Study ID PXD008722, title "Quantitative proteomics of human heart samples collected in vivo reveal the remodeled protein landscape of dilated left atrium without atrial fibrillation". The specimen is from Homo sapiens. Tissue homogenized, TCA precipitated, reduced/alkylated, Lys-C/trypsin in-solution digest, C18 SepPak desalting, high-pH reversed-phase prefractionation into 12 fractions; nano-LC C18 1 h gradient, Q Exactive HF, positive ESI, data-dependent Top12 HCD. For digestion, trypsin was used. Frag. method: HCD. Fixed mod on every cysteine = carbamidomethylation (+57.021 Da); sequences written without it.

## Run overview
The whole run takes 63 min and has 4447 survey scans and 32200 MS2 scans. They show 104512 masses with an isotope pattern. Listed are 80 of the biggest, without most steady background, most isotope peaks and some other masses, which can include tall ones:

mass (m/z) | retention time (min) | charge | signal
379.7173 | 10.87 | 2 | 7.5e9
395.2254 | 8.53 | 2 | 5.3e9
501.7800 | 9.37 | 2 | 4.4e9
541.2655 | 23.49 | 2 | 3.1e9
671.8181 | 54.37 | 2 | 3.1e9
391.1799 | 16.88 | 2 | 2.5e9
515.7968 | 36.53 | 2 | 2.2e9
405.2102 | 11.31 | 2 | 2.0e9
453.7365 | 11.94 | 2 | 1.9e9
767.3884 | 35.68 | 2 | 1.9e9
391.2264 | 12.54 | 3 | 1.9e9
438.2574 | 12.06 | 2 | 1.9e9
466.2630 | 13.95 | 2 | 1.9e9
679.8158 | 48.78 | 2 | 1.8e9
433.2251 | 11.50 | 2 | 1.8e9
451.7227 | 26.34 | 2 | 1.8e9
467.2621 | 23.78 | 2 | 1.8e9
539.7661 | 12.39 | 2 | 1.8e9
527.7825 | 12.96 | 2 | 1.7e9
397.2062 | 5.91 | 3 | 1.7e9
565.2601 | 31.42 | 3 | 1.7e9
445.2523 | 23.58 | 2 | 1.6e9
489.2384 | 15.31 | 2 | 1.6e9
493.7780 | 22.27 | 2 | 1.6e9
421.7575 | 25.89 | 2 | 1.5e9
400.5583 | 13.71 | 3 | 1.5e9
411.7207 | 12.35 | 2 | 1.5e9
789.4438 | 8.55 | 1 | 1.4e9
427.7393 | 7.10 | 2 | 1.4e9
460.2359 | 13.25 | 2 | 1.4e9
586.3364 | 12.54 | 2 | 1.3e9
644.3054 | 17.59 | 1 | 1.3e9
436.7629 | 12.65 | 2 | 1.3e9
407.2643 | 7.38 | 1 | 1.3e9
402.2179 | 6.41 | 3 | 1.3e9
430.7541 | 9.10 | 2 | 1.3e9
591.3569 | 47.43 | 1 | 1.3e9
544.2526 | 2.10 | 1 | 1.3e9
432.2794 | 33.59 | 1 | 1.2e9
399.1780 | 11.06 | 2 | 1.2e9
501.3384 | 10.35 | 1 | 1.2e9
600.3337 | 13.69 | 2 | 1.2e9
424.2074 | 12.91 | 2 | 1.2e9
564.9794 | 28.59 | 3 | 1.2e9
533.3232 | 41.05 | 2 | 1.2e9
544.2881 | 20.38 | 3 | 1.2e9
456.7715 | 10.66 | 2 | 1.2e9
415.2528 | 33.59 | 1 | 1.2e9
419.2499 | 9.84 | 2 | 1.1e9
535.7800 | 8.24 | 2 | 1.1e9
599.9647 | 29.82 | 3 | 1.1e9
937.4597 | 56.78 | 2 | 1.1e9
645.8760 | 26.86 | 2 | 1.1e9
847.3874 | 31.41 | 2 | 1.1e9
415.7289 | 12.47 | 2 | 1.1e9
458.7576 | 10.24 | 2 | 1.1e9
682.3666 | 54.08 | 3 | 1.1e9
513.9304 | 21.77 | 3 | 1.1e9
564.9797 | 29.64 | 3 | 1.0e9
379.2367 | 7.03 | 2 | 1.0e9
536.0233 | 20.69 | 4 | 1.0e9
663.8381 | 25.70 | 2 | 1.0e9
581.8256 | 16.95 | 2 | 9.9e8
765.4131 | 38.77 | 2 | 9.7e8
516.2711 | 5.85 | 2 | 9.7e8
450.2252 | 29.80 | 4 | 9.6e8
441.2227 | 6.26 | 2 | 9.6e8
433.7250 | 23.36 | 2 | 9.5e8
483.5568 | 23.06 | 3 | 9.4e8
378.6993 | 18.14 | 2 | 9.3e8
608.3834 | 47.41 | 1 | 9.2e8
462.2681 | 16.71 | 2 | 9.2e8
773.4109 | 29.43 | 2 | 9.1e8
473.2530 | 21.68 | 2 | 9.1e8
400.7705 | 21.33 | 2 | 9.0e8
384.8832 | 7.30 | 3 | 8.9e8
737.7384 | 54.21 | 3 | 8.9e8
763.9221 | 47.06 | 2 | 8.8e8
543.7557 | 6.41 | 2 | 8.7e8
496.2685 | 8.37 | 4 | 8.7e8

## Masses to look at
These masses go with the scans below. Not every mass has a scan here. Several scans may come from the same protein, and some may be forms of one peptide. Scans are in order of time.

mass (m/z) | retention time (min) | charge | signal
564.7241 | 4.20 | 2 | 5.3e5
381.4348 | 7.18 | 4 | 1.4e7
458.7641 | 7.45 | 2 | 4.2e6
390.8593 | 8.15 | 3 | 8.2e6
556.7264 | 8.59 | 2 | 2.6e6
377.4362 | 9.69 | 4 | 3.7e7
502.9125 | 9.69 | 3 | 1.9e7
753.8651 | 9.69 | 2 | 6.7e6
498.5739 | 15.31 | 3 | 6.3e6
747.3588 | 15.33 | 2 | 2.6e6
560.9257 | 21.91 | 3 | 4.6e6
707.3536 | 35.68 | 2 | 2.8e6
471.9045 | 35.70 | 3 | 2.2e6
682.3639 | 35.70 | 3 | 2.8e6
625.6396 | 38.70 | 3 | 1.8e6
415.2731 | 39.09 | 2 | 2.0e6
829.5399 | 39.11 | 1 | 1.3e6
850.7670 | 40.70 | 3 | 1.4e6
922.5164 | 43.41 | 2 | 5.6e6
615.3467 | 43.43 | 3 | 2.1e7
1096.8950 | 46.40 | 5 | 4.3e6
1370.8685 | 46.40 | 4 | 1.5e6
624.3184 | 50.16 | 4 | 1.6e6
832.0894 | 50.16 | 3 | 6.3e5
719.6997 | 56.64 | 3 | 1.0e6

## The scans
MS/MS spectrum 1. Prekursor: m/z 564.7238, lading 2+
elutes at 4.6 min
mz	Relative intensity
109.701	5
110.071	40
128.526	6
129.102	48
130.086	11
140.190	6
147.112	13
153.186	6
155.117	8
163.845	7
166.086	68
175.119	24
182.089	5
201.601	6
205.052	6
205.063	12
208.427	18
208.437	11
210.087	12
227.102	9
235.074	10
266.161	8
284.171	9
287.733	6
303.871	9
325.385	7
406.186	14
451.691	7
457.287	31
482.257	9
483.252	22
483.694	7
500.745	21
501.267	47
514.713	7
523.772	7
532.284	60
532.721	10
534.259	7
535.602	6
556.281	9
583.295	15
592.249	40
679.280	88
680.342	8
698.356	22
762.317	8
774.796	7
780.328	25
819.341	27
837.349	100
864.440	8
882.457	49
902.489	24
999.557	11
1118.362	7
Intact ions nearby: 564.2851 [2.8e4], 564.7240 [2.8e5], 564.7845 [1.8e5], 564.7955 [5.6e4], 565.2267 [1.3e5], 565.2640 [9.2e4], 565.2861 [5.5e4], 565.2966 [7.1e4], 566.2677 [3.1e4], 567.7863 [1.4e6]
Assignments:
m/z 175.119: y1 +R
m/z 406.186: y3 +AC
m/z 592.249: y5 +GE
m/z 679.280: y6 +S
m/z 780.328: y7 +T
m/z 837.349: y8 +G
m/z 762.317: y7-H2O
m/z 819.341: y8-H2O
m/z 483.694: y9-H2O++
m/z 532.721: parent-CH4SO++
First choice: GSM(+15.99)GTSGEACR [confident, 99%]

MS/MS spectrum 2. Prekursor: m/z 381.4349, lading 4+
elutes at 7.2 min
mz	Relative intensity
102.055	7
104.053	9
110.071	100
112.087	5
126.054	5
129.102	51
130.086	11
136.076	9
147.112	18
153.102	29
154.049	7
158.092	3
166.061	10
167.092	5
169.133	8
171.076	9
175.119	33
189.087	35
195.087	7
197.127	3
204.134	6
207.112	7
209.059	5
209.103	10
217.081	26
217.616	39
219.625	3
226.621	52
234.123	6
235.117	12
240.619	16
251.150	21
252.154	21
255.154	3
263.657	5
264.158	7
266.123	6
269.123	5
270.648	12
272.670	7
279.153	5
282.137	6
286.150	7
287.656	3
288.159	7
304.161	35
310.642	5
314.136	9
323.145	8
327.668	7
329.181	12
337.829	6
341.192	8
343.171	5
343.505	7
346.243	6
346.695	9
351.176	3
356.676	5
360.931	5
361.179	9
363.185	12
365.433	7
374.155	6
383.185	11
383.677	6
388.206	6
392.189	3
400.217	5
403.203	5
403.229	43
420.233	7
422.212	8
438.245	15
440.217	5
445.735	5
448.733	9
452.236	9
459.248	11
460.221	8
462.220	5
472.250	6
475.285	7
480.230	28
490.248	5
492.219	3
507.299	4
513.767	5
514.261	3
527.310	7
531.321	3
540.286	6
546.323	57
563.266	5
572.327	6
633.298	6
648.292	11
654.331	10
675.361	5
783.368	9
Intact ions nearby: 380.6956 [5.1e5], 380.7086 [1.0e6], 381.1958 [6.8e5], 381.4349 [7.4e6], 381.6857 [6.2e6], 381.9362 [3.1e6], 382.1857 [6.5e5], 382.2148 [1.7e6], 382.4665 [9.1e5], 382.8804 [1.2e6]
Assignments:
m/z 175.119: y1 +R
m/z 304.161: y2 +E
m/z 403.229: y3 +V
m/z 540.286: y4 +H
m/z 270.648: y4++
m/z 654.331: y5 +N
m/z 327.668: y5++
m/z 783.368: y6 +E
m/z 392.189: y6++
m/z 448.733: y7++ +L
m/z 286.150: b2 +ER
m/z 343.171: b3 +G
m/z 480.230: b4 +H
m/z 240.619: b4++
m/z 314.136: b5++ +M(+15.99)
m/z 492.219: b8++ +LEN
m/z 158.092: y1-NH3
m/z 383.185: y6-H2O++
m/z 383.677: y6-NH3++
m/z 440.217: y7-NH3++
m/z 269.123: b2-NH3
m/z 462.220: b4-H2O
m/z 563.266: b5-CH4SO
m/z 102.055: a1
m/z 452.236: a4
m/z 365.433: parent-CH4SO++++
m/z 351.176: int(NHV)
m/z 104.053: Imm-M
m/z 110.071: Imm-H
m/z 112.087: Imm-R-NH3
First choice: ERGHM(+15.99)LENHVER [confident, 99%]

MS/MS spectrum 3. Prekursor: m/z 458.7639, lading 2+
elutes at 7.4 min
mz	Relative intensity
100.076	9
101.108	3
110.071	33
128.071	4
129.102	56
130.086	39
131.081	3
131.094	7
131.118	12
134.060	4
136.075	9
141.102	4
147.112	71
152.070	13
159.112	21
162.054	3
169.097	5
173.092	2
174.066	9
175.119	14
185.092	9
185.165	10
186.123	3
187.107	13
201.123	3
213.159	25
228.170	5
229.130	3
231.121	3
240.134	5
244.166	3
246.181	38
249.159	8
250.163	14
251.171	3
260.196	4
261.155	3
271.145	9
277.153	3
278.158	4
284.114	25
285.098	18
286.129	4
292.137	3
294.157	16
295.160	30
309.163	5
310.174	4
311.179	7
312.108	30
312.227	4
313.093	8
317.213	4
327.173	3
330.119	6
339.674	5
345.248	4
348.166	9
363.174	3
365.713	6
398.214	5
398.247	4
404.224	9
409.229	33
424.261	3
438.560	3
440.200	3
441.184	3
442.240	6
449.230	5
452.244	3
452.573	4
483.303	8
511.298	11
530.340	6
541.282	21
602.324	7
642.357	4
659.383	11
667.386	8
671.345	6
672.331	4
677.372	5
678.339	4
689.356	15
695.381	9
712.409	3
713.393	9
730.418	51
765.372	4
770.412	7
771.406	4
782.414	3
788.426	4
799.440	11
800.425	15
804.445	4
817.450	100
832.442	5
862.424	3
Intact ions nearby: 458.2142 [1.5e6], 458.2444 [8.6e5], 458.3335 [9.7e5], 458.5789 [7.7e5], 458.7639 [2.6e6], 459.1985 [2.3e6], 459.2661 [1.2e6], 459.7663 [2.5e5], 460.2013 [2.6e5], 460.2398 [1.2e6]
Assignments:
m/z 147.112: y1 +K
m/z 261.155: y2 +N
m/z 530.340: y4 +RL
m/z 659.383: y5 +E
m/z 730.418: y6 +A
m/z 365.713: y6++
m/z 817.450: y7 +S
m/z 409.229: y7++
m/z 187.107: b2 +VS
m/z 770.412: b7
m/z 129.102: y1-H2O
m/z 130.086: y1-NH3
m/z 642.357: y5-NH3
m/z 712.409: y6-H2O
m/z 713.393: y6-NH3
m/z 799.440: y7-H2O
m/z 800.425: y7-NH3
m/z 169.097: b2-H2O
m/z 240.134: b3-H2O
m/z 159.112: a2
m/z 101.108: Imm-K
First choice: VSAERLNK [confident, 99%]

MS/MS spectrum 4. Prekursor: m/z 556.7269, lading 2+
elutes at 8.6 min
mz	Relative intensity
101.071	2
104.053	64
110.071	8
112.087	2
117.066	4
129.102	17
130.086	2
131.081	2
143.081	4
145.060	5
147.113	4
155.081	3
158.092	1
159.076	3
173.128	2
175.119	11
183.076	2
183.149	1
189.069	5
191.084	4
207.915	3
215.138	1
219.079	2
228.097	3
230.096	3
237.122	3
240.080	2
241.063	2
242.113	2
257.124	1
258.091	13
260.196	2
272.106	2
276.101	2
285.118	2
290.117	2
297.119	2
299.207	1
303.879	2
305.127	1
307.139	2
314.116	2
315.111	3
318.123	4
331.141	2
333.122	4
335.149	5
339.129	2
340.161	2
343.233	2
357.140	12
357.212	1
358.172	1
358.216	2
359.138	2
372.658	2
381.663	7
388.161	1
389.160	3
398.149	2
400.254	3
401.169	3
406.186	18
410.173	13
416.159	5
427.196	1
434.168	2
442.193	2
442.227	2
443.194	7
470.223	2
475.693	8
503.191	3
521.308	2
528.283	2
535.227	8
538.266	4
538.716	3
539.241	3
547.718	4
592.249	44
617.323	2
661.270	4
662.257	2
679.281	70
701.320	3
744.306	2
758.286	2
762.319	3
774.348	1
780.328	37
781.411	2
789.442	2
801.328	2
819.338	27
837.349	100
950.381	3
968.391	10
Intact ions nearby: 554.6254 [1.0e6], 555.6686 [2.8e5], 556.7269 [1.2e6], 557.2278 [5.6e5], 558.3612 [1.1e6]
Compared with scan 1, the neutral mass is about 15.99 Da lighter. The peaks in common include scan 1's y1, y3, y5, y6, y7 and y8.
Assignments:
m/z 175.119: y1 +R
m/z 335.149: y2 +C
m/z 406.186: y3 +A
m/z 535.227: y4 +E
m/z 592.249: y5 +G
m/z 679.281: y6 +S
m/z 780.328: y7 +T
m/z 837.349: y8 +G
m/z 968.391: y9 +M
m/z 145.060: b2 +GS
m/z 276.101: b3 +M
m/z 333.122: b4 +G
m/z 434.168: b5 +T
m/z 158.092: y1-NH3
m/z 318.123: y2-NH3
m/z 389.160: y3-NH3
m/z 661.270: y6-H2O
m/z 662.257: y6-NH3
m/z 331.141: y6-H2O++
m/z 762.319: y7-H2O
m/z 381.663: y7-H2O++
m/z 819.338: y8-H2O
m/z 410.173: y8-H2O++
m/z 950.381: y9-H2O
m/z 475.693: y9-H2O++
m/z 258.091: b3-H2O
m/z 315.111: b4-H2O
m/z 416.159: b5-H2O
m/z 503.191: b6-H2O
m/z 117.066: a2
m/z 305.127: a4
m/z 547.718: parent-H2O++
m/z 131.081: int(GT-CO)
m/z 159.076: int(GT)
m/z 189.069: int(MG)
m/z 191.084: int(SM-CO)
m/z 219.079: int(SM)
m/z 272.106: int(MGT-H2O)
m/z 290.117: int(MGT)
m/z 104.053: Imm-M
m/z 112.087: Imm-R-NH3
First choice: GSMGTSGEACR [confident, 99%]

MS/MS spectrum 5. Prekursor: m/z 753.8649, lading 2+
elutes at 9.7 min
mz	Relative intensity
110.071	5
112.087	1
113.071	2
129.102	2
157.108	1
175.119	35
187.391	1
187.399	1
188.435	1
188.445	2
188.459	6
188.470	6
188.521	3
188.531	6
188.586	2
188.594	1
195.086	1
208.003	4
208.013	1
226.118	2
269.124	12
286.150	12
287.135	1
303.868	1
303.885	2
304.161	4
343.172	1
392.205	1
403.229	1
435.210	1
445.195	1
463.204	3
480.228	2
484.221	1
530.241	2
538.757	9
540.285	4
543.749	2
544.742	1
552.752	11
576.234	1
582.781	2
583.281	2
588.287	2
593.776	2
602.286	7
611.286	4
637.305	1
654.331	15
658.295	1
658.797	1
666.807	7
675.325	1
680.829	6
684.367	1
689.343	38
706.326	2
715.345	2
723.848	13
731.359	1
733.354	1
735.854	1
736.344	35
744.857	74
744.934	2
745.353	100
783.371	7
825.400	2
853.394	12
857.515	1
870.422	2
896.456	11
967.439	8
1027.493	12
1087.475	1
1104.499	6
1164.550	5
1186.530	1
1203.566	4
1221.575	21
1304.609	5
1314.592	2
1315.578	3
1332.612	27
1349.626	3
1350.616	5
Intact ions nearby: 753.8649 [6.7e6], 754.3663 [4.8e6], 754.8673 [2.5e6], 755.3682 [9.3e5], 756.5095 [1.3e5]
Relative to scan 2, this peptide measures about 16.00 Da lighter. Shared peaks include that scan's b3, b4, y1, y2, y3, y4, y5 and y6. Shifted by that mass, divided by the ion's charge: that scan's b8++ to 484.221.
Assignments:
m/z 175.119: y1 +R
m/z 304.161: y2 +E
m/z 403.229: y3 +V
m/z 540.285: y4 +H
m/z 654.331: y5 +N
m/z 783.371: y6 +E
m/z 896.456: y7 +L
m/z 1027.493: y8 +M
m/z 1164.550: y9 +H
m/z 582.781: y9++
m/z 1221.575: y10 +G
m/z 611.286: y10++
m/z 689.343: y11++ +R
m/z 286.150: b2 +ER
m/z 343.172: b3 +G
m/z 480.228: b4 +H
m/z 853.394: b7 +MLE
m/z 967.439: b8 +N
m/z 484.221: b8++
m/z 1104.499: b9 +H
m/z 552.752: b9++
m/z 1203.566: b10 +V
m/z 602.286: b10++
m/z 1332.612: b11 +E
m/z 666.807: b11++
m/z 157.108: y1-H2O
m/z 287.135: y2-NH3
m/z 637.305: y5-NH3
m/z 680.829: y11-NH3++
m/z 269.124: b2-NH3
m/z 463.204: b4-NH3
m/z 1087.475: b9-NH3
m/z 543.749: b9-H2O++
m/z 1186.530: b10-NH3
m/z 593.776: b10-NH3++
m/z 1314.592: b11-H2O
m/z 1315.578: b11-NH3
m/z 658.295: b11-NH3++
m/z 825.400: a7
m/z 1304.609: a11
m/z 744.857: parent-H2O++
m/z 745.353: parent-NH3++
m/z 195.086: int(GH)
m/z 110.071: Imm-H
m/z 112.087: Imm-R-NH3
m/z 583.281: y9++ 13C
m/z 658.797: b11-NH3++ 13C
First choice: ERGHMLENHVER [confident, 99%]

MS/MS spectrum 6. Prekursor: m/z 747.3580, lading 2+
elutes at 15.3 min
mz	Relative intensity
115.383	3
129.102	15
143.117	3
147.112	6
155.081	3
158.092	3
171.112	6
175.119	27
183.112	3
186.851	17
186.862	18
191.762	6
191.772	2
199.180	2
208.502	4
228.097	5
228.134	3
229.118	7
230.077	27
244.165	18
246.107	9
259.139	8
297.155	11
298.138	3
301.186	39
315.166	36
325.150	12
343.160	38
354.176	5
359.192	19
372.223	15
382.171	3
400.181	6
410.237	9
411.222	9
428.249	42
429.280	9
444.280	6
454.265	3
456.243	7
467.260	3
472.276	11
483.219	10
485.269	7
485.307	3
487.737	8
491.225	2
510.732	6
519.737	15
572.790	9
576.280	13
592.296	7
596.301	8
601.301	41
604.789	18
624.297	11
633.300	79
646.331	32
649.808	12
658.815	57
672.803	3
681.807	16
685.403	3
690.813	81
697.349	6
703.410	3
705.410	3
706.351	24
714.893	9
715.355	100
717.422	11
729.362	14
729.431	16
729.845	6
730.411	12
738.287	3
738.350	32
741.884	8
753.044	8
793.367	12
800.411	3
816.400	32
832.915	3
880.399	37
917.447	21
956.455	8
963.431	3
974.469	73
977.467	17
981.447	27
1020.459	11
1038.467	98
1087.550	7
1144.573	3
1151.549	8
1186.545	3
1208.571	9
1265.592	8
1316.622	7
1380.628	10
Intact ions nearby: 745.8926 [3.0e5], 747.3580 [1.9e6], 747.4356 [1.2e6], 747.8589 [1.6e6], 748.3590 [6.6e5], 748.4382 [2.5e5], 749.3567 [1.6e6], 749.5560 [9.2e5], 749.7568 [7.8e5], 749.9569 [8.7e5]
Assignments:
m/z 147.112: y1 +K
m/z 244.165: y2 +P
m/z 301.186: y3 +G
m/z 429.280: y4 +K
m/z 646.331: y6 +GC
m/z 793.367: y7 +M(+15.99)
m/z 880.399: y8 +S
m/z 981.447: y9 +T
m/z 491.225: y9++
m/z 1038.467: y10 +G
m/z 519.737: y10++
m/z 1151.549: y11 +L
m/z 576.280: y11++
m/z 1208.571: y12 +G
m/z 604.789: y12++
m/z 1265.592: y13 +G
m/z 633.300: y13++
m/z 1380.628: y14 +N(+0.98)
m/z 690.813: y14++
m/z 229.118: b2 +LN(+0.98)
m/z 343.160: b4 +GG
m/z 456.243: b5 +L
m/z 129.102: y1-H2O
m/z 816.400: y8-CH4SO
m/z 917.447: y9-CH4SO
m/z 963.431: y9-H2O
m/z 974.469: y10-CH4SO
m/z 1020.459: y10-H2O
m/z 487.737: y10-CH4SO++
m/z 510.732: y10-H2O++
m/z 1087.550: y11-CH4SO
m/z 1144.573: y12-CH4SO
m/z 572.790: y12-CH4SO++
m/z 601.301: y13-CH4SO++
m/z 624.297: y13-H2O++
m/z 1316.622: y14-CH4SO
m/z 658.815: y14-CH4SO++
m/z 681.807: y14-H2O++
m/z 325.150: b4-H2O
m/z 596.301: b7-H2O
m/z 1186.545: b13-CH4SO
m/z 315.166: a4
m/z 428.249: a5
m/z 715.355: parent-CH4SO++
m/z 738.350: parent-H2O++
m/z 143.117: int(GL-CO)
m/z 155.081: int(GP)
m/z 171.112: int(GL)
m/z 228.097: int(GTS-H2O)
m/z 228.134: int(GGL)
m/z 230.077: int(N(+0.98)GG)
m/z 246.107: int(GTS)
m/z 359.192: int(LGTS)
First choice: LN(+0.98)GGLGTSM(+15.99)GCKGPK [confident, 99%]

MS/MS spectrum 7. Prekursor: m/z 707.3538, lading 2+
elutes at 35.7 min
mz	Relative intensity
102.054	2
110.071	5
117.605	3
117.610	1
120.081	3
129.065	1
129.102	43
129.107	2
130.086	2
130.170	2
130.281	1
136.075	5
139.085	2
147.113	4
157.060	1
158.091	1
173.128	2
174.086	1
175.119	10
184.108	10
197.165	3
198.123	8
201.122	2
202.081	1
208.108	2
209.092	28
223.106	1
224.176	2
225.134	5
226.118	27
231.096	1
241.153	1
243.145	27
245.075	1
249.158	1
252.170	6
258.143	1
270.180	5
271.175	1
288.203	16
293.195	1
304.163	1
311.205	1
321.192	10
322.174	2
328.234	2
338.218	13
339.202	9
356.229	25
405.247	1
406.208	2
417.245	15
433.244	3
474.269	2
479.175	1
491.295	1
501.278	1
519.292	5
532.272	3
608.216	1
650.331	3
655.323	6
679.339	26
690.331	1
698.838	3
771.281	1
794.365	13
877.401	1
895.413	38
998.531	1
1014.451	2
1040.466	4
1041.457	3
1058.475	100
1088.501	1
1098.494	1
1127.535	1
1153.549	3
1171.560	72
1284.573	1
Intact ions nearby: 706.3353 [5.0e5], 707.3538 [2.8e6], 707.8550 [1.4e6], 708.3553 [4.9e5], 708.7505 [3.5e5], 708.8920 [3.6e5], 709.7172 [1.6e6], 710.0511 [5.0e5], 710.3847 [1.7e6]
Assignments:
m/z 175.119: y1 +R
m/z 288.203: y2 +I
m/z 417.245: y3 +E
m/z 532.272: y4 +D
m/z 679.339: y5 +F
m/z 794.365: y6 +D
m/z 895.413: y7 +T
m/z 1058.475: y8 +Y
m/z 1171.560: y9 +L
m/z 650.331: y10++ +K
m/z 243.145: b2 +NK
m/z 356.229: b3 +L
m/z 519.292: b4 +Y
m/z 158.091: y1-NH3
m/z 271.175: y2-NH3
m/z 877.401: y7-H2O
m/z 1040.466: y8-H2O
m/z 1041.457: y8-NH3
m/z 1153.549: y9-H2O
m/z 225.134: b2-H2O
m/z 226.118: b2-NH3
m/z 338.218: b3-H2O
m/z 339.202: b3-NH3
m/z 501.278: b4-H2O
m/z 328.234: a3
m/z 491.295: a4
m/z 698.838: parent-NH3++
m/z 245.075: int(DE)
m/z 405.247: int(KLY)
m/z 479.175: int(TDFD)
m/z 102.054: Imm-E
m/z 120.081: Imm-F
m/z 136.075: Imm-Y
First choice: NKLYTDFDEIR [confident, 99%]

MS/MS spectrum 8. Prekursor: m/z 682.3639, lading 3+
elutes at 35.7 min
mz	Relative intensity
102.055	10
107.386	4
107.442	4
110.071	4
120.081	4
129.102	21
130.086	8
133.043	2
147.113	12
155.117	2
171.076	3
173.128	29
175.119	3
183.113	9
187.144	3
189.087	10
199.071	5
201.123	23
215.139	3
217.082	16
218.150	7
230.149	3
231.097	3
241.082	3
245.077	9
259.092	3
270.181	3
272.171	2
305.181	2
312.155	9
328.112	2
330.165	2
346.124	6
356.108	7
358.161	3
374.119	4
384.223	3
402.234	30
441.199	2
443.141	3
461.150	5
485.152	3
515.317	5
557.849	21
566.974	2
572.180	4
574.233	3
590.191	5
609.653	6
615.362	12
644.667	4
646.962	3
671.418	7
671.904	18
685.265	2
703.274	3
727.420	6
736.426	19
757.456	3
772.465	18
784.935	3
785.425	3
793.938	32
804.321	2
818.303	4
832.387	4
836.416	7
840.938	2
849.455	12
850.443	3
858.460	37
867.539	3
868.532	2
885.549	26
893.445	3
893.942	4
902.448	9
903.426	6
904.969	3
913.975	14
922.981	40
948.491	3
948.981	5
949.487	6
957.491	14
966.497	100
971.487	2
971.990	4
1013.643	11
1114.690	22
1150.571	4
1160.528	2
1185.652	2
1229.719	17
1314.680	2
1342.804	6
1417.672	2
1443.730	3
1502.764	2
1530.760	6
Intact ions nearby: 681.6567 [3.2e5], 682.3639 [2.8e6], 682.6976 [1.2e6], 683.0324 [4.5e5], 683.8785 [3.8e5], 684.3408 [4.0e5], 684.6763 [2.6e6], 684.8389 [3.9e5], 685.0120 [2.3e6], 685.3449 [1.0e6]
Assignments:
m/z 147.113: y1 +K
m/z 218.150: y2 +A
m/z 305.181: y3 +S
m/z 402.234: y4 +P
m/z 515.317: y5 +I
m/z 671.418: y6 +R
m/z 772.465: y7 +T
m/z 885.549: y8 +L
m/z 1013.643: y9 +K
m/z 1114.690: y10 +T
m/z 557.849: y10++
m/z 1229.719: y11 +D
m/z 615.362: y11++
m/z 1342.804: y12 +L
m/z 671.904: y12++
m/z 736.426: y13++ +E
m/z 793.938: y14++ +D
m/z 858.460: y15++ +E
m/z 922.981: y16++ +E
m/z 966.497: y17++ +S
m/z 644.667: y17+++
m/z 201.123: b2 +IS
m/z 330.165: b3 +E
m/z 574.233: b5 +ED
m/z 703.274: b6 +E
m/z 1160.528: b10
m/z 1530.760: b13 +LTR
m/z 129.102: y1-H2O
m/z 130.086: y1-NH3
m/z 384.223: y4-H2O
m/z 867.539: y8-H2O
m/z 727.420: y13-H2O++
m/z 784.935: y14-H2O++
m/z 785.425: y14-NH3++
m/z 849.455: y15-H2O++
m/z 913.975: y16-H2O++
m/z 957.491: y17-H2O++
m/z 183.113: b2-H2O
m/z 312.155: b3-H2O
m/z 441.199: b4-H2O
m/z 685.265: b6-H2O
m/z 173.128: a2
m/z 1502.764: a13
m/z 187.144: int(LT-CO)
m/z 189.087: int(SE-CO)
m/z 199.071: int(SE-H2O)
m/z 215.139: int(LT)
m/z 217.082: int(SE)
m/z 230.149: int(TK)
m/z 231.097: int(EE-CO)
m/z 241.082: int(EE-H2O)
m/z 245.077: int(ED)
m/z 259.092: int(EE)
m/z 328.112: int(SEE-H2O)
m/z 346.124: int(SEE)
m/z 356.108: int(EED-H2O)
m/z 358.161: int(DEL)
m/z 374.119: int(EED)
m/z 461.150: int(SEED)
m/z 102.055: Imm-E
First choice: ISEEDELDTKLTRIPSAK [confident, 99%]

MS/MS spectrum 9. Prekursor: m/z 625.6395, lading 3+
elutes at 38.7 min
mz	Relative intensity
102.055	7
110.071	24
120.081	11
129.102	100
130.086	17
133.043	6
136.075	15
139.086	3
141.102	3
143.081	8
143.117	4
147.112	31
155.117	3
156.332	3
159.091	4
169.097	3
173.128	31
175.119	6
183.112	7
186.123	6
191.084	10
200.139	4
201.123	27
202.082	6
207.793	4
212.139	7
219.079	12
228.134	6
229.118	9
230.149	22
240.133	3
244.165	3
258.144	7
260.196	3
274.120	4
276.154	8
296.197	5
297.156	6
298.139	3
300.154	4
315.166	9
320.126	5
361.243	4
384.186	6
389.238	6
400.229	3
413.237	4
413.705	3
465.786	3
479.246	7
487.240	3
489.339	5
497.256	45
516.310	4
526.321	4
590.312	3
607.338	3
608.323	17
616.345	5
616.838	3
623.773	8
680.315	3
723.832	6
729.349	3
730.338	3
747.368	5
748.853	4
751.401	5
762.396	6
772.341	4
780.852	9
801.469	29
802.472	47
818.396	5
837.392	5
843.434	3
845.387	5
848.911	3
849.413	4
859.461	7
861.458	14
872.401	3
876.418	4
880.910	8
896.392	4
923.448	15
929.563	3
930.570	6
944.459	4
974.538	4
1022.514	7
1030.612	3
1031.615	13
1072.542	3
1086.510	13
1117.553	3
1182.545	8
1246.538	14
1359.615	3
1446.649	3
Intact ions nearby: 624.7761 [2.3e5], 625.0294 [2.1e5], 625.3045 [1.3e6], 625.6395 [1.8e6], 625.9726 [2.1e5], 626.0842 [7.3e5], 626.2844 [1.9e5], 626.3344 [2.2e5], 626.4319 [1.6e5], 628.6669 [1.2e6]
Assignments:
m/z 147.112: y1 +K
m/z 260.196: y2 +I
m/z 361.243: y3 +T
m/z 489.339: y4 +K
m/z 751.401: y6 +M(+15.99)D
m/z 923.448: y8 +GD
m/z 1086.510: y9 +Y
m/z 1246.538: y10 +C
m/z 623.773: y10++
m/z 1359.615: y11 +L
m/z 680.315: y11++
m/z 1446.649: y12 +S
m/z 723.832: y12++
m/z 780.852: y13++ +N
m/z 837.392: y14++ +L
m/z 880.910: y15++ +S
m/z 201.123: b2 +IS
m/z 129.102: y1-H2O
m/z 130.086: y1-NH3
m/z 1022.514: y9-CH4SO
m/z 1182.545: y10-CH4SO
m/z 748.853: y13-CH4SO++
m/z 772.341: y13-NH3++
m/z 848.911: y15-CH4SO++
m/z 872.401: y15-NH3++
m/z 183.112: b2-H2O
m/z 296.197: b3-H2O
m/z 173.128: a2
m/z 297.156: int(SLN-H2O)
m/z 315.166: int(SLN)
m/z 133.043: Imm-C(cam)
m/z 136.075: Imm-Y
m/z 849.413: y15-CH4SO++ 13C
First choice: ISLNSLCYGDM(+15.99)DKTIK as its M+1 isotope [confident, 99%]

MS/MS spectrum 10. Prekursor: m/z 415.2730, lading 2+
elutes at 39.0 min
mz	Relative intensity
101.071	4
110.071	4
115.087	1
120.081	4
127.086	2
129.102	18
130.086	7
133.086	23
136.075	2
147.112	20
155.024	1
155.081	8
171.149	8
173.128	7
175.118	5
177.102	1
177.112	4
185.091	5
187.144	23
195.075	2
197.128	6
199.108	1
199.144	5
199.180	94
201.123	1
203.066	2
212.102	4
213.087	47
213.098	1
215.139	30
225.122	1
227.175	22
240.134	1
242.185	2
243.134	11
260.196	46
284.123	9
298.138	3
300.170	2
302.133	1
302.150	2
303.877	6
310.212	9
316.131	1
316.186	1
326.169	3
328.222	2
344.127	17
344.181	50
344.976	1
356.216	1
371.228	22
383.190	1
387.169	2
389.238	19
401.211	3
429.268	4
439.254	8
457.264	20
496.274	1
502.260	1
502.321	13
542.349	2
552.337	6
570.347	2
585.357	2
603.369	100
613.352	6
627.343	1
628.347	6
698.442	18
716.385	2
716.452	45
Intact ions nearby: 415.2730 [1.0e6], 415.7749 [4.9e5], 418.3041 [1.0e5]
Assignments:
m/z 147.112: y1 +K
m/z 260.196: y2 +I
m/z 389.238: y3 +E
m/z 502.321: y4 +I
m/z 603.369: y5 +T
m/z 716.452: y6 +L
m/z 227.175: b2 +IL
m/z 328.222: b3 +T
m/z 570.347: b5 +IE
m/z 129.102: y1-H2O
m/z 130.086: y1-NH3
m/z 242.185: y2-H2O
m/z 371.228: y3-H2O
m/z 585.357: y5-H2O
m/z 698.442: y6-H2O
m/z 310.212: b3-H2O
m/z 552.337: b5-H2O
m/z 199.180: a2
m/z 542.349: a5
m/z 187.144: int(LT-CO)
m/z 197.128: int(LT-H2O)
m/z 215.139: int(LT)
m/z 225.122: int(IE-H2O)
m/z 243.134: int(IE)
m/z 326.169: int(TIE-H2O)
m/z 344.181: int(TIE)
m/z 356.216: int(IEI)
m/z 457.264: int(LTIE)
First choice: ILTIEIK [confident, 99%]

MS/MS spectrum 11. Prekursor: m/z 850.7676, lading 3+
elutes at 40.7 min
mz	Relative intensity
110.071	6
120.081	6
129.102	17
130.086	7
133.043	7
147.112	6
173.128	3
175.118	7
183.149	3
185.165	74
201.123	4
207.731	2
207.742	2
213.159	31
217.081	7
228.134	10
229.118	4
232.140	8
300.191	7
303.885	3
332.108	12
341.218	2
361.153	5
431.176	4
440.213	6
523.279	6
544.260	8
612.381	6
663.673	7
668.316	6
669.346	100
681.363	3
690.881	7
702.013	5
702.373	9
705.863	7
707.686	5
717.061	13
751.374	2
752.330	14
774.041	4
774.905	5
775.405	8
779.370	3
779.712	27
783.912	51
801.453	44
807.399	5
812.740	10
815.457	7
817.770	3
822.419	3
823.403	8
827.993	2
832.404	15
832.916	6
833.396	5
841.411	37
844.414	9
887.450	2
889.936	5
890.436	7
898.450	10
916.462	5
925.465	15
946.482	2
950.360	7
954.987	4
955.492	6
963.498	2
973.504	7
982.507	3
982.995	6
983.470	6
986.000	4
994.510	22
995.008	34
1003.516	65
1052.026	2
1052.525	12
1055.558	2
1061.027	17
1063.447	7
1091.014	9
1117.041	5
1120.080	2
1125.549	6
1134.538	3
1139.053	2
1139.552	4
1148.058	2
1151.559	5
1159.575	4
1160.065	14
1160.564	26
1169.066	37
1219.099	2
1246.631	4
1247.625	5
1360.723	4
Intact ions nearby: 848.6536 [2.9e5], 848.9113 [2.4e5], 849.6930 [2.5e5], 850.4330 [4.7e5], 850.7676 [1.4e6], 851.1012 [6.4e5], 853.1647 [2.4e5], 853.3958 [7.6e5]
Assignments:
m/z 175.118: y1 +R
m/z 232.140: y2 +G
m/z 690.881: y11++
m/z 783.912: y13++ +GE
m/z 898.450: y15++ +ND
m/z 954.987: y16++ +I
m/z 1003.516: y17++ +P
m/z 1061.027: y18++ +D
m/z 1125.549: y19++ +E
m/z 1169.066: y20++ +S
m/z 779.712: y20+++
m/z 812.740: y21+++ +V
m/z 213.159: b2 +LV
m/z 300.191: b3 +S
m/z 544.260: b5 +ED
m/z 983.470: b9
m/z 1159.575: b20++
m/z 774.905: y13-H2O++
m/z 775.405: y13-NH3++
m/z 832.916: y14-NH3++
m/z 889.936: y15-NH3++
m/z 946.482: y16-NH3++
m/z 994.510: y17-H2O++
m/z 995.008: y17-NH3++
m/z 1052.026: y18-H2O++
m/z 1052.525: y18-NH3++
m/z 1117.041: y19-NH3++
m/z 1160.065: y20-H2O++
m/z 1160.564: y20-NH3++
m/z 185.165: a2
m/z 173.128: int(VT-CO)
m/z 201.123: int(VT)
m/z 217.081: int(SE)
m/z 228.134: int(IN)
m/z 332.108: int(SED)
m/z 431.176: int(VSED)
m/z 440.213: int(DPIN)
m/z 110.071: Imm-H
m/z 890.436: y15-NH3++ 13C
m/z 955.492: y16++ 13C
First choice: LVSEDPINDGEWHRVTALREGR as its M+1 isotope [fairly confident, 90%]

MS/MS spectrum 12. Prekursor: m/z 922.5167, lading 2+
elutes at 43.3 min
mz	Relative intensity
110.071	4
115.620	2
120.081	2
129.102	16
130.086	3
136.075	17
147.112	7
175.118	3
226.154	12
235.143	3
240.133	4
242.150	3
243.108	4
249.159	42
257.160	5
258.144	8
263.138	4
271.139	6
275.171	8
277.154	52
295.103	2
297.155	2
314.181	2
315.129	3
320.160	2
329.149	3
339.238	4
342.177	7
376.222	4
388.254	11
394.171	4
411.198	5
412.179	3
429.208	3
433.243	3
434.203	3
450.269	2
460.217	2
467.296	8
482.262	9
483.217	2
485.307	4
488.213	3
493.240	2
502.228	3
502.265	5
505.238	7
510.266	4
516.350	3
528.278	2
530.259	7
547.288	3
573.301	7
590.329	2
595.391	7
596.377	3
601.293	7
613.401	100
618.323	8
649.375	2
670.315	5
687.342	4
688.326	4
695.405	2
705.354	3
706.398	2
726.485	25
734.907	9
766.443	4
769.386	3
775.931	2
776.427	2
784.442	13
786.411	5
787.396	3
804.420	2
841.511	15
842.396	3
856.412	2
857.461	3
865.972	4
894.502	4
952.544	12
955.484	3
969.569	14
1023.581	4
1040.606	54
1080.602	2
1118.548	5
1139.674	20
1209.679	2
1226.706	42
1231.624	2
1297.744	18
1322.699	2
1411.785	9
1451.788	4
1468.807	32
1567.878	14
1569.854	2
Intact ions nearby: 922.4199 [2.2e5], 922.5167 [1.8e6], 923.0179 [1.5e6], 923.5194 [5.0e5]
Assignments:
m/z 147.112: y1 +K
m/z 275.171: y2 +Q
m/z 388.254: y3 +L
m/z 516.350: y4 +K
m/z 613.401: y5 +P
m/z 726.485: y6 +I
m/z 841.511: y7 +D
m/z 969.569: y8 +Q
m/z 1040.606: y9 +A
m/z 1139.674: y10 +V
m/z 1226.706: y11 +S
m/z 1297.744: y12 +A
m/z 649.375: y12++
m/z 1411.785: y13 +N
m/z 706.398: y13++
m/z 1468.807: y14 +G
m/z 734.907: y14++
m/z 1567.878: y15 +V
m/z 784.442: y15++
m/z 865.972: y16++ +Y
m/z 277.154: b2 +IY
m/z 376.222: b3 +V
m/z 433.243: b4 +G
m/z 547.288: b5 +N
m/z 618.323: b6 +A
m/z 705.354: b7 +S
m/z 804.420: b8 +V
m/z 1118.548: b11 +AQD
m/z 1231.624: b12 +I
m/z 1569.854: b15 +PKL
m/z 129.102: y1-H2O
m/z 130.086: y1-NH3
m/z 257.160: y2-H2O
m/z 258.144: y2-NH3
m/z 596.377: y5-NH3
m/z 952.544: y8-NH3
m/z 1023.581: y9-NH3
m/z 1209.679: y11-NH3
m/z 1451.788: y14-NH3
m/z 775.931: y15-NH3++
m/z 530.259: b5-NH3
m/z 601.293: b6-NH3
m/z 687.342: b7-H2O
m/z 688.326: b7-NH3
m/z 786.411: b8-H2O
m/z 787.396: b8-NH3
m/z 776.427: b15-H2O++
m/z 249.159: a2
m/z 590.329: a6
m/z 226.154: int(PK)
m/z 235.143: int(YV-CO)
m/z 242.150: int(LQ)
m/z 243.108: int(GNA)
m/z 263.138: int(YV)
m/z 271.139: int(VGN)
m/z 315.129: int(AQD)
m/z 320.160: int(YVG)
m/z 339.238: int(IPK)
m/z 342.177: int(VGNA)
m/z 434.203: int(YVGN)
m/z 467.296: int(PKLQ)
m/z 136.075: Imm-Y
First choice: IYVGNASVAQDIPKLQK [confident, 99%]

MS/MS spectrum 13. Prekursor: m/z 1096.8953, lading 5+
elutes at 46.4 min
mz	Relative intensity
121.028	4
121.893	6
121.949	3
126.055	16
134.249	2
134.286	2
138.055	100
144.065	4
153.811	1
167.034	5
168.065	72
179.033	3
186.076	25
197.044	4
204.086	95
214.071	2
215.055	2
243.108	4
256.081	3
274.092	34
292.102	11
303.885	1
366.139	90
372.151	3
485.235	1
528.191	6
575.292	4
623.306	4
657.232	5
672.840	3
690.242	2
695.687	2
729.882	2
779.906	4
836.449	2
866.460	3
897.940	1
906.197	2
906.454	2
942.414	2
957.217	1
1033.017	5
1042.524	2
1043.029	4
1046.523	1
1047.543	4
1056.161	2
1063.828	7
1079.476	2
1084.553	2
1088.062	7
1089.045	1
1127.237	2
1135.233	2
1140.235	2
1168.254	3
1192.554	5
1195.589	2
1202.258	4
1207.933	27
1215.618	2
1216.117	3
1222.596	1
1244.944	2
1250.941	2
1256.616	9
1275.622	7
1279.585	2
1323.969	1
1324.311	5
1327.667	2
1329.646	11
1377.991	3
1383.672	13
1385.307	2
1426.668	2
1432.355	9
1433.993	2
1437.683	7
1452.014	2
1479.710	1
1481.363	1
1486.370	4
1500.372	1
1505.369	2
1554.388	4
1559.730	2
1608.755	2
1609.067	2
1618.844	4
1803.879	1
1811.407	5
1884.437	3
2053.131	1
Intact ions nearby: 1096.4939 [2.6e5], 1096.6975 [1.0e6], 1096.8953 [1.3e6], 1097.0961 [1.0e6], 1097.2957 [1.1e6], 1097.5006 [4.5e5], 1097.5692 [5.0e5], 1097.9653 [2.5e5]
Assignments:
m/z 623.306: y11++
m/z 672.840: y12++ +V
m/z 779.906: y14++ +TI
m/z 836.449: y15++ +I
m/z 243.108: b2 +NQ
m/z 372.151: b3 +E
m/z 485.235: b4 +L
m/z 942.414: b8
m/z 1079.476: b9 +H
m/z 1192.554: b10 +I
m/z 1279.585: b11 +S
m/z 138.055: ox HexNAc fragment
m/z 144.065: ox HexNAc fragment
m/z 168.065: ox HexNAc-2H2O
m/z 186.076: ox HexNAc-H2O
m/z 204.086: ox HexNAc
m/z 274.092: ox NeuAc-H2O
m/z 292.102: ox NeuAc
m/z 366.139: ox HexHexNAc
m/z 528.191: ox Hex2HexNAc
m/z 657.232: ox HexHexNAcNeuAc
m/z 906.197: Y1++++
m/z 1140.235: Y0+++
m/z 1207.933: Y1+++
m/z 1256.616: Y1+Fuc+++
m/z 1275.622: Y2+++
m/z 1324.311: Y2+Fuc+++
m/z 1329.646: Y3+++
m/z 1383.672: Y4+++
m/z 1437.683: Y5+++
m/z 1811.407: Y1++
m/z 1884.437: Y1+Fuc++
m/z 906.454: Y1++++ 13C
First choice: NQELEDNVHISPN(+2059.73)GSIITIVGTRPSNHGTYR as its M+2 isotope [fairly confident, 90%]

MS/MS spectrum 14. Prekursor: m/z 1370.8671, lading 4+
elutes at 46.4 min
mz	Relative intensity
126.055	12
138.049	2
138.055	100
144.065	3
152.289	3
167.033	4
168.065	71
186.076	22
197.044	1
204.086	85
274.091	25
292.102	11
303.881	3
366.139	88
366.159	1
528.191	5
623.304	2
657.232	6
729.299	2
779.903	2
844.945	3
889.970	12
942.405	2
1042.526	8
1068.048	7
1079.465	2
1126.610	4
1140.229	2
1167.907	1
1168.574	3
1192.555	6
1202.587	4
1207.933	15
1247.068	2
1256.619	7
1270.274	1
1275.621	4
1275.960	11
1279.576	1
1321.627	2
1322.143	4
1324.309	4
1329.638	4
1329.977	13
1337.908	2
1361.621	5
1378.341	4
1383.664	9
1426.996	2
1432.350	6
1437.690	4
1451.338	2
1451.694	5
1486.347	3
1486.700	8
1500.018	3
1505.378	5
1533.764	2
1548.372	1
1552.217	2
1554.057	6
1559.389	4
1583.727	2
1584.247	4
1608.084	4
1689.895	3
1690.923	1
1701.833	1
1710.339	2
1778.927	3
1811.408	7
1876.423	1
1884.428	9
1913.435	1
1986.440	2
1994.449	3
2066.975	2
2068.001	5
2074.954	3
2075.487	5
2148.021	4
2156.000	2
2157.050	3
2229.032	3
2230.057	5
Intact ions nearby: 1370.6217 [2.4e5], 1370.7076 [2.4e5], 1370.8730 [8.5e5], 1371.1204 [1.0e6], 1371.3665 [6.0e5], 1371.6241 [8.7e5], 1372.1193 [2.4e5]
Assignments:
m/z 623.304: y11++
m/z 779.903: y14++ +TIV
m/z 729.299: b6
m/z 942.405: b8 +NV
m/z 1079.465: b9 +H
m/z 1192.555: b10 +I
m/z 1279.576: b11 +S
m/z 2157.050: b20-NH3
m/z 138.055: ox HexNAc fragment
m/z 144.065: ox HexNAc fragment
m/z 168.065: ox HexNAc-2H2O
m/z 186.076: ox HexNAc-H2O
m/z 204.086: ox HexNAc
m/z 274.091: ox NeuAc-H2O
m/z 292.102: ox NeuAc
m/z 366.139: ox HexHexNAc
m/z 528.191: ox Hex2HexNAc
m/z 657.232: ox HexHexNAcNeuAc
m/z 1140.229: Y0+++
m/z 1207.933: Y1+++
m/z 1256.619: Y1+Fuc+++
m/z 1275.621: Y2+++
m/z 1324.309: Y2+Fuc+++
m/z 1329.638: Y3+++
m/z 1383.664: Y4+++
m/z 1437.690: Y5+++
m/z 1811.408: Y1++
m/z 1884.428: Y1+Fuc++
m/z 2074.954: Y4++
m/z 2156.000: Y5++
m/z 1275.960: Y2+++ 13C
m/z 1329.977: Y3+++ 13C
First choice: NQELEDNVHISPN(+2059.73)GSIITIVGTRPSNHGTYR as its M+2 isotope [fairly confident, 90%]

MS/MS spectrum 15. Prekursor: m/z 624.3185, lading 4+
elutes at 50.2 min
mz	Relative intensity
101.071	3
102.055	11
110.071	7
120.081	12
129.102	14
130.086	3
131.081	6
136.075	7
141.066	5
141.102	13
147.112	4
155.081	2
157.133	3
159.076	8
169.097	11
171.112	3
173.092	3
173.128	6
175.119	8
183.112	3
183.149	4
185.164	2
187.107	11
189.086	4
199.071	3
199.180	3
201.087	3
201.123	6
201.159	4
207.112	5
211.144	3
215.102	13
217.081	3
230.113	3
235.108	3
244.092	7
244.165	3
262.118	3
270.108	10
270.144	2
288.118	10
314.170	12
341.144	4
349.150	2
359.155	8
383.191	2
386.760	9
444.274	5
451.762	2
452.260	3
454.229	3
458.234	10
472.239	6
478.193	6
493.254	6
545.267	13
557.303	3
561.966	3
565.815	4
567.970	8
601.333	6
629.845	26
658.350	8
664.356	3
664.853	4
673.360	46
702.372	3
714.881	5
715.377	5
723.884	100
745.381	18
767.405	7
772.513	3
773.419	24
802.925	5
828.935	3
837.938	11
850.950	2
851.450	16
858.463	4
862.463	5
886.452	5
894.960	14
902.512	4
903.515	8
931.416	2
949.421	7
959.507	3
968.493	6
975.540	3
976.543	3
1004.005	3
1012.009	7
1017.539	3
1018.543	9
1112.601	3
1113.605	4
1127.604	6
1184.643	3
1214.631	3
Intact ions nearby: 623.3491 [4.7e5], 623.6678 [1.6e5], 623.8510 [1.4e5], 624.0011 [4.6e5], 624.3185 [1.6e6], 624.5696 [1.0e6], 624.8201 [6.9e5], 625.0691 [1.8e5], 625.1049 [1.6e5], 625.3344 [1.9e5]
Assignments:
m/z 175.119: y1 +R
m/z 772.513: y6
m/z 386.760: y6++
m/z 444.274: y7++ +D
m/z 565.815: y9++ +QD
m/z 601.333: y10++ +A
m/z 629.845: y11++ +G
m/z 673.360: y12++ +S
m/z 723.884: y13++ +T
m/z 773.419: y14++ +V
m/z 837.938: y15++ +E
m/z 894.960: y16++ +N
m/z 968.493: y17++ +F
m/z 1012.009: y18++ +S
m/z 159.076: b2 +AS
m/z 288.118: b3 +E
m/z 359.155: b4 +A
m/z 472.239: b5 +L
m/z 949.421: b9
m/z 1113.605: y9-NH3
m/z 557.303: y9-NH3++
m/z 1184.643: y10-NH3
m/z 664.356: y12-H2O++
m/z 664.853: y12-NH3++
m/z 714.881: y13-H2O++
m/z 715.377: y13-NH3++
m/z 828.935: y15-H2O++
m/z 886.452: y16-NH3++
m/z 141.066: b2-H2O
m/z 270.108: b3-H2O
m/z 341.144: b4-H2O
m/z 454.229: b5-H2O
m/z 931.416: b9-H2O
m/z 131.081: a2
m/z 173.092: int(EA-CO)
m/z 173.128: int(LS-CO)
m/z 183.112: int(LS-H2O)
m/z 189.086: int(TS)
m/z 199.071: int(SE-H2O)
m/z 201.087: int(EA)
m/z 201.123: int(LS)
m/z 207.112: int(SF-CO)
m/z 217.081: int(SE)
m/z 235.108: int(SF)
m/z 244.092: int(NE)
m/z 262.118: int(FN)
m/z 314.170: int(EAL)
m/z 349.150: int(SFN)
m/z 478.193: int(SFNE)
m/z 101.071: Imm-Q
m/z 102.055: Imm-E
m/z 120.081: Imm-F
First choice: ASEALSFNEVTSGAQDDLRKVTR [confident, 99%]

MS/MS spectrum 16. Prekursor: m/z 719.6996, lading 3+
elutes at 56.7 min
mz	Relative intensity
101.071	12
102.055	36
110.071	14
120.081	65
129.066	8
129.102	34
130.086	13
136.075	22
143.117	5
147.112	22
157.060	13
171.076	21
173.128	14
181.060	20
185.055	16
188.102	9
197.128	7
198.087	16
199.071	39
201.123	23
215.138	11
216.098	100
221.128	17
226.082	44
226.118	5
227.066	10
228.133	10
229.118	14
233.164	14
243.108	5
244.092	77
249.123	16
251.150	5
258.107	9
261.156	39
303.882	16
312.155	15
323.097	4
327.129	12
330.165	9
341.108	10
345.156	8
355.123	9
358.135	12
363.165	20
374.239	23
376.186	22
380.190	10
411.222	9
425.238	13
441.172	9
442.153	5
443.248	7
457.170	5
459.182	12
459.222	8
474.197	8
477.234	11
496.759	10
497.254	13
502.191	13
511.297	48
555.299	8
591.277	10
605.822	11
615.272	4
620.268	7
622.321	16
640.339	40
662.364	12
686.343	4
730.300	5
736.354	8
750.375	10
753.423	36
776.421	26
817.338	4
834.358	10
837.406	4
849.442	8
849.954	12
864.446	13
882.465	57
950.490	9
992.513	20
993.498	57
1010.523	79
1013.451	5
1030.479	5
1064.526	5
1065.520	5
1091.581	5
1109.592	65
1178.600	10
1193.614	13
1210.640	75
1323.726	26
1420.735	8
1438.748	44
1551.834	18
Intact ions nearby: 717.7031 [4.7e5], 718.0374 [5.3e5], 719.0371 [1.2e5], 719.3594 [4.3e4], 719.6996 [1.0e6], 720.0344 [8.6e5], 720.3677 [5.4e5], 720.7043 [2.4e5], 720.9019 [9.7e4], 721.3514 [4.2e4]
Assignments:
m/z 147.112: y1 +K
m/z 261.156: y2 +N
m/z 374.239: y3 +L
m/z 511.297: y4 +H
m/z 640.339: y5 +E
m/z 753.423: y6 +I
m/z 882.465: y7 +Q(+0.98)
m/z 1010.523: y8 +Q
m/z 1109.592: y9 +V
m/z 555.299: y9++
m/z 1210.640: y10 +T
m/z 605.822: y10++
m/z 1323.726: y11 +L
m/z 662.364: y11++
m/z 1438.748: y12 +D
m/z 1551.834: y13 +L
m/z 776.421: y13++
m/z 849.954: y14++ +F
m/z 244.092: b2 +NE
m/z 358.135: b3 +N
m/z 459.182: b4 +T
m/z 834.358: b7 +FLD
m/z 129.102: y1-H2O
m/z 130.086: y1-NH3
m/z 992.513: y8-H2O
m/z 993.498: y8-NH3
m/z 496.759: y8-H2O++
m/z 497.254: y8-NH3++
m/z 1091.581: y9-H2O
m/z 1193.614: y10-NH3
m/z 1420.735: y12-H2O
m/z 226.082: b2-H2O
m/z 227.066: b2-NH3
m/z 341.108: b3-NH3
m/z 441.172: b4-H2O
m/z 442.153: b4-NH3
m/z 817.338: b7-NH3
m/z 1030.479: b9-H2O
m/z 216.098: a2
m/z 173.128: int(TV-CO)
m/z 197.128: int(LT-H2O)
m/z 201.123: int(TV)
m/z 215.138: int(LT)
m/z 221.128: int(TF-CO)
m/z 228.133: int(VQ)
m/z 229.118: int(LD)
m/z 249.123: int(TF)
m/z 251.150: int(HL)
m/z 258.107: int(QQ(+0.98))
m/z 312.155: int(DLT-H2O)
m/z 330.165: int(DLT)
m/z 345.156: int(NTF-H2O)
m/z 363.165: int(NTF)
m/z 376.186: int(FLD)
m/z 380.190: int(IEH)
m/z 443.248: int(LDLT)
m/z 477.234: int(TFLD)
m/z 101.071: Imm-Q
m/z 102.055: Imm-E
m/z 110.071: Imm-H
m/z 120.081: Imm-F
First choice: NENTFLDLTVQQ(+0.98)IEHLNK [confident, 98%]

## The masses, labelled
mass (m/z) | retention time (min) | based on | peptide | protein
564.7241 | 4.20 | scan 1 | GSM(+15.99)GTSGEACR | HSPG2
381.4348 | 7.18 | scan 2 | ERGHM(+15.99)LENHVER | ITIH1
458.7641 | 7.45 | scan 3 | VSAERLNK | HSPG2
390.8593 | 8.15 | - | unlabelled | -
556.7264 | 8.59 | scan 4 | GSMGTSGEACR | HSPG2
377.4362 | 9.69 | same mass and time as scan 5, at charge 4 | ERGHMLENHVER | ITIH1
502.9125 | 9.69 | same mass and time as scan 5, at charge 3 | ERGHMLENHVER | ITIH1
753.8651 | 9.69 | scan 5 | ERGHMLENHVER | ITIH1
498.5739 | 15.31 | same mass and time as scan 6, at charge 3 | LN(+0.98)GGLGTSM(+15.99)GCKGPK | UGP2
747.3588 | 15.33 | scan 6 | LN(+0.98)GGLGTSM(+15.99)GCKGPK | UGP2
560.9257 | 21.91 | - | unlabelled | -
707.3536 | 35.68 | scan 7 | NKLYTDFDEIR | DNM1L
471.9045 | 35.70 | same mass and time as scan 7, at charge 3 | NKLYTDFDEIR | DNM1L
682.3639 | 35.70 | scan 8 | ISEEDELDTKLTRIPSAK | PEA15
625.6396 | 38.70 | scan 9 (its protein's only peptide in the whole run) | ISLNSLCYGDM(+15.99)DKTIK as its M+1 isotope | CPNE3 (rests on one peptide)
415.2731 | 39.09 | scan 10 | ILTIEIK | DNAJB4
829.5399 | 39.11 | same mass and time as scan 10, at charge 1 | ILTIEIK | DNAJB4
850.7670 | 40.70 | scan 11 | LVSEDPINDGEWHRVTALREGR as its M+1 isotope | HSPG2
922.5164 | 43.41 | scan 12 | IYVGNASVAQDIPKLQK | DUSP3
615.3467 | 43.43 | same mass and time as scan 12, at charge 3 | IYVGNASVAQDIPKLQK | DUSP3
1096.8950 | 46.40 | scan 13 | NQELEDNVHISPN(+2059.73)GSIITIVGTRPSNHGTYR as its M+2 isotope | HSPG2
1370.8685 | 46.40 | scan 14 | NQELEDNVHISPN(+2059.73)GSIITIVGTRPSNHGTYR as its M+2 isotope | HSPG2
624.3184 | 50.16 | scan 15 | ASEALSFNEVTSGAQDDLRKVTR | SPG7
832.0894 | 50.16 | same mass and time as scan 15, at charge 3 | ASEALSFNEVTSGAQDDLRKVTR | SPG7
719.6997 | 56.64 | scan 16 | NENTFLDLTVQQ(+0.98)IEHLNK | UGP2

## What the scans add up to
- Scans 1, 3, 4, 11, 13 and 14: 4 peptides of Basement membrane-specific heparan sulfate proteoglycan core protein (HSPG2, P98160). These scans cover residues 883-893, 3060-3090, 4016-4023 and 4282-4303 of its 4391 residues.
- Scans 6 and 16: 2 peptides of UTP--glucose-1-phosphate uridylyltransferase (UGP2, Q16851). These scans cover residues 113-127 and 134-151 of its 508 residues.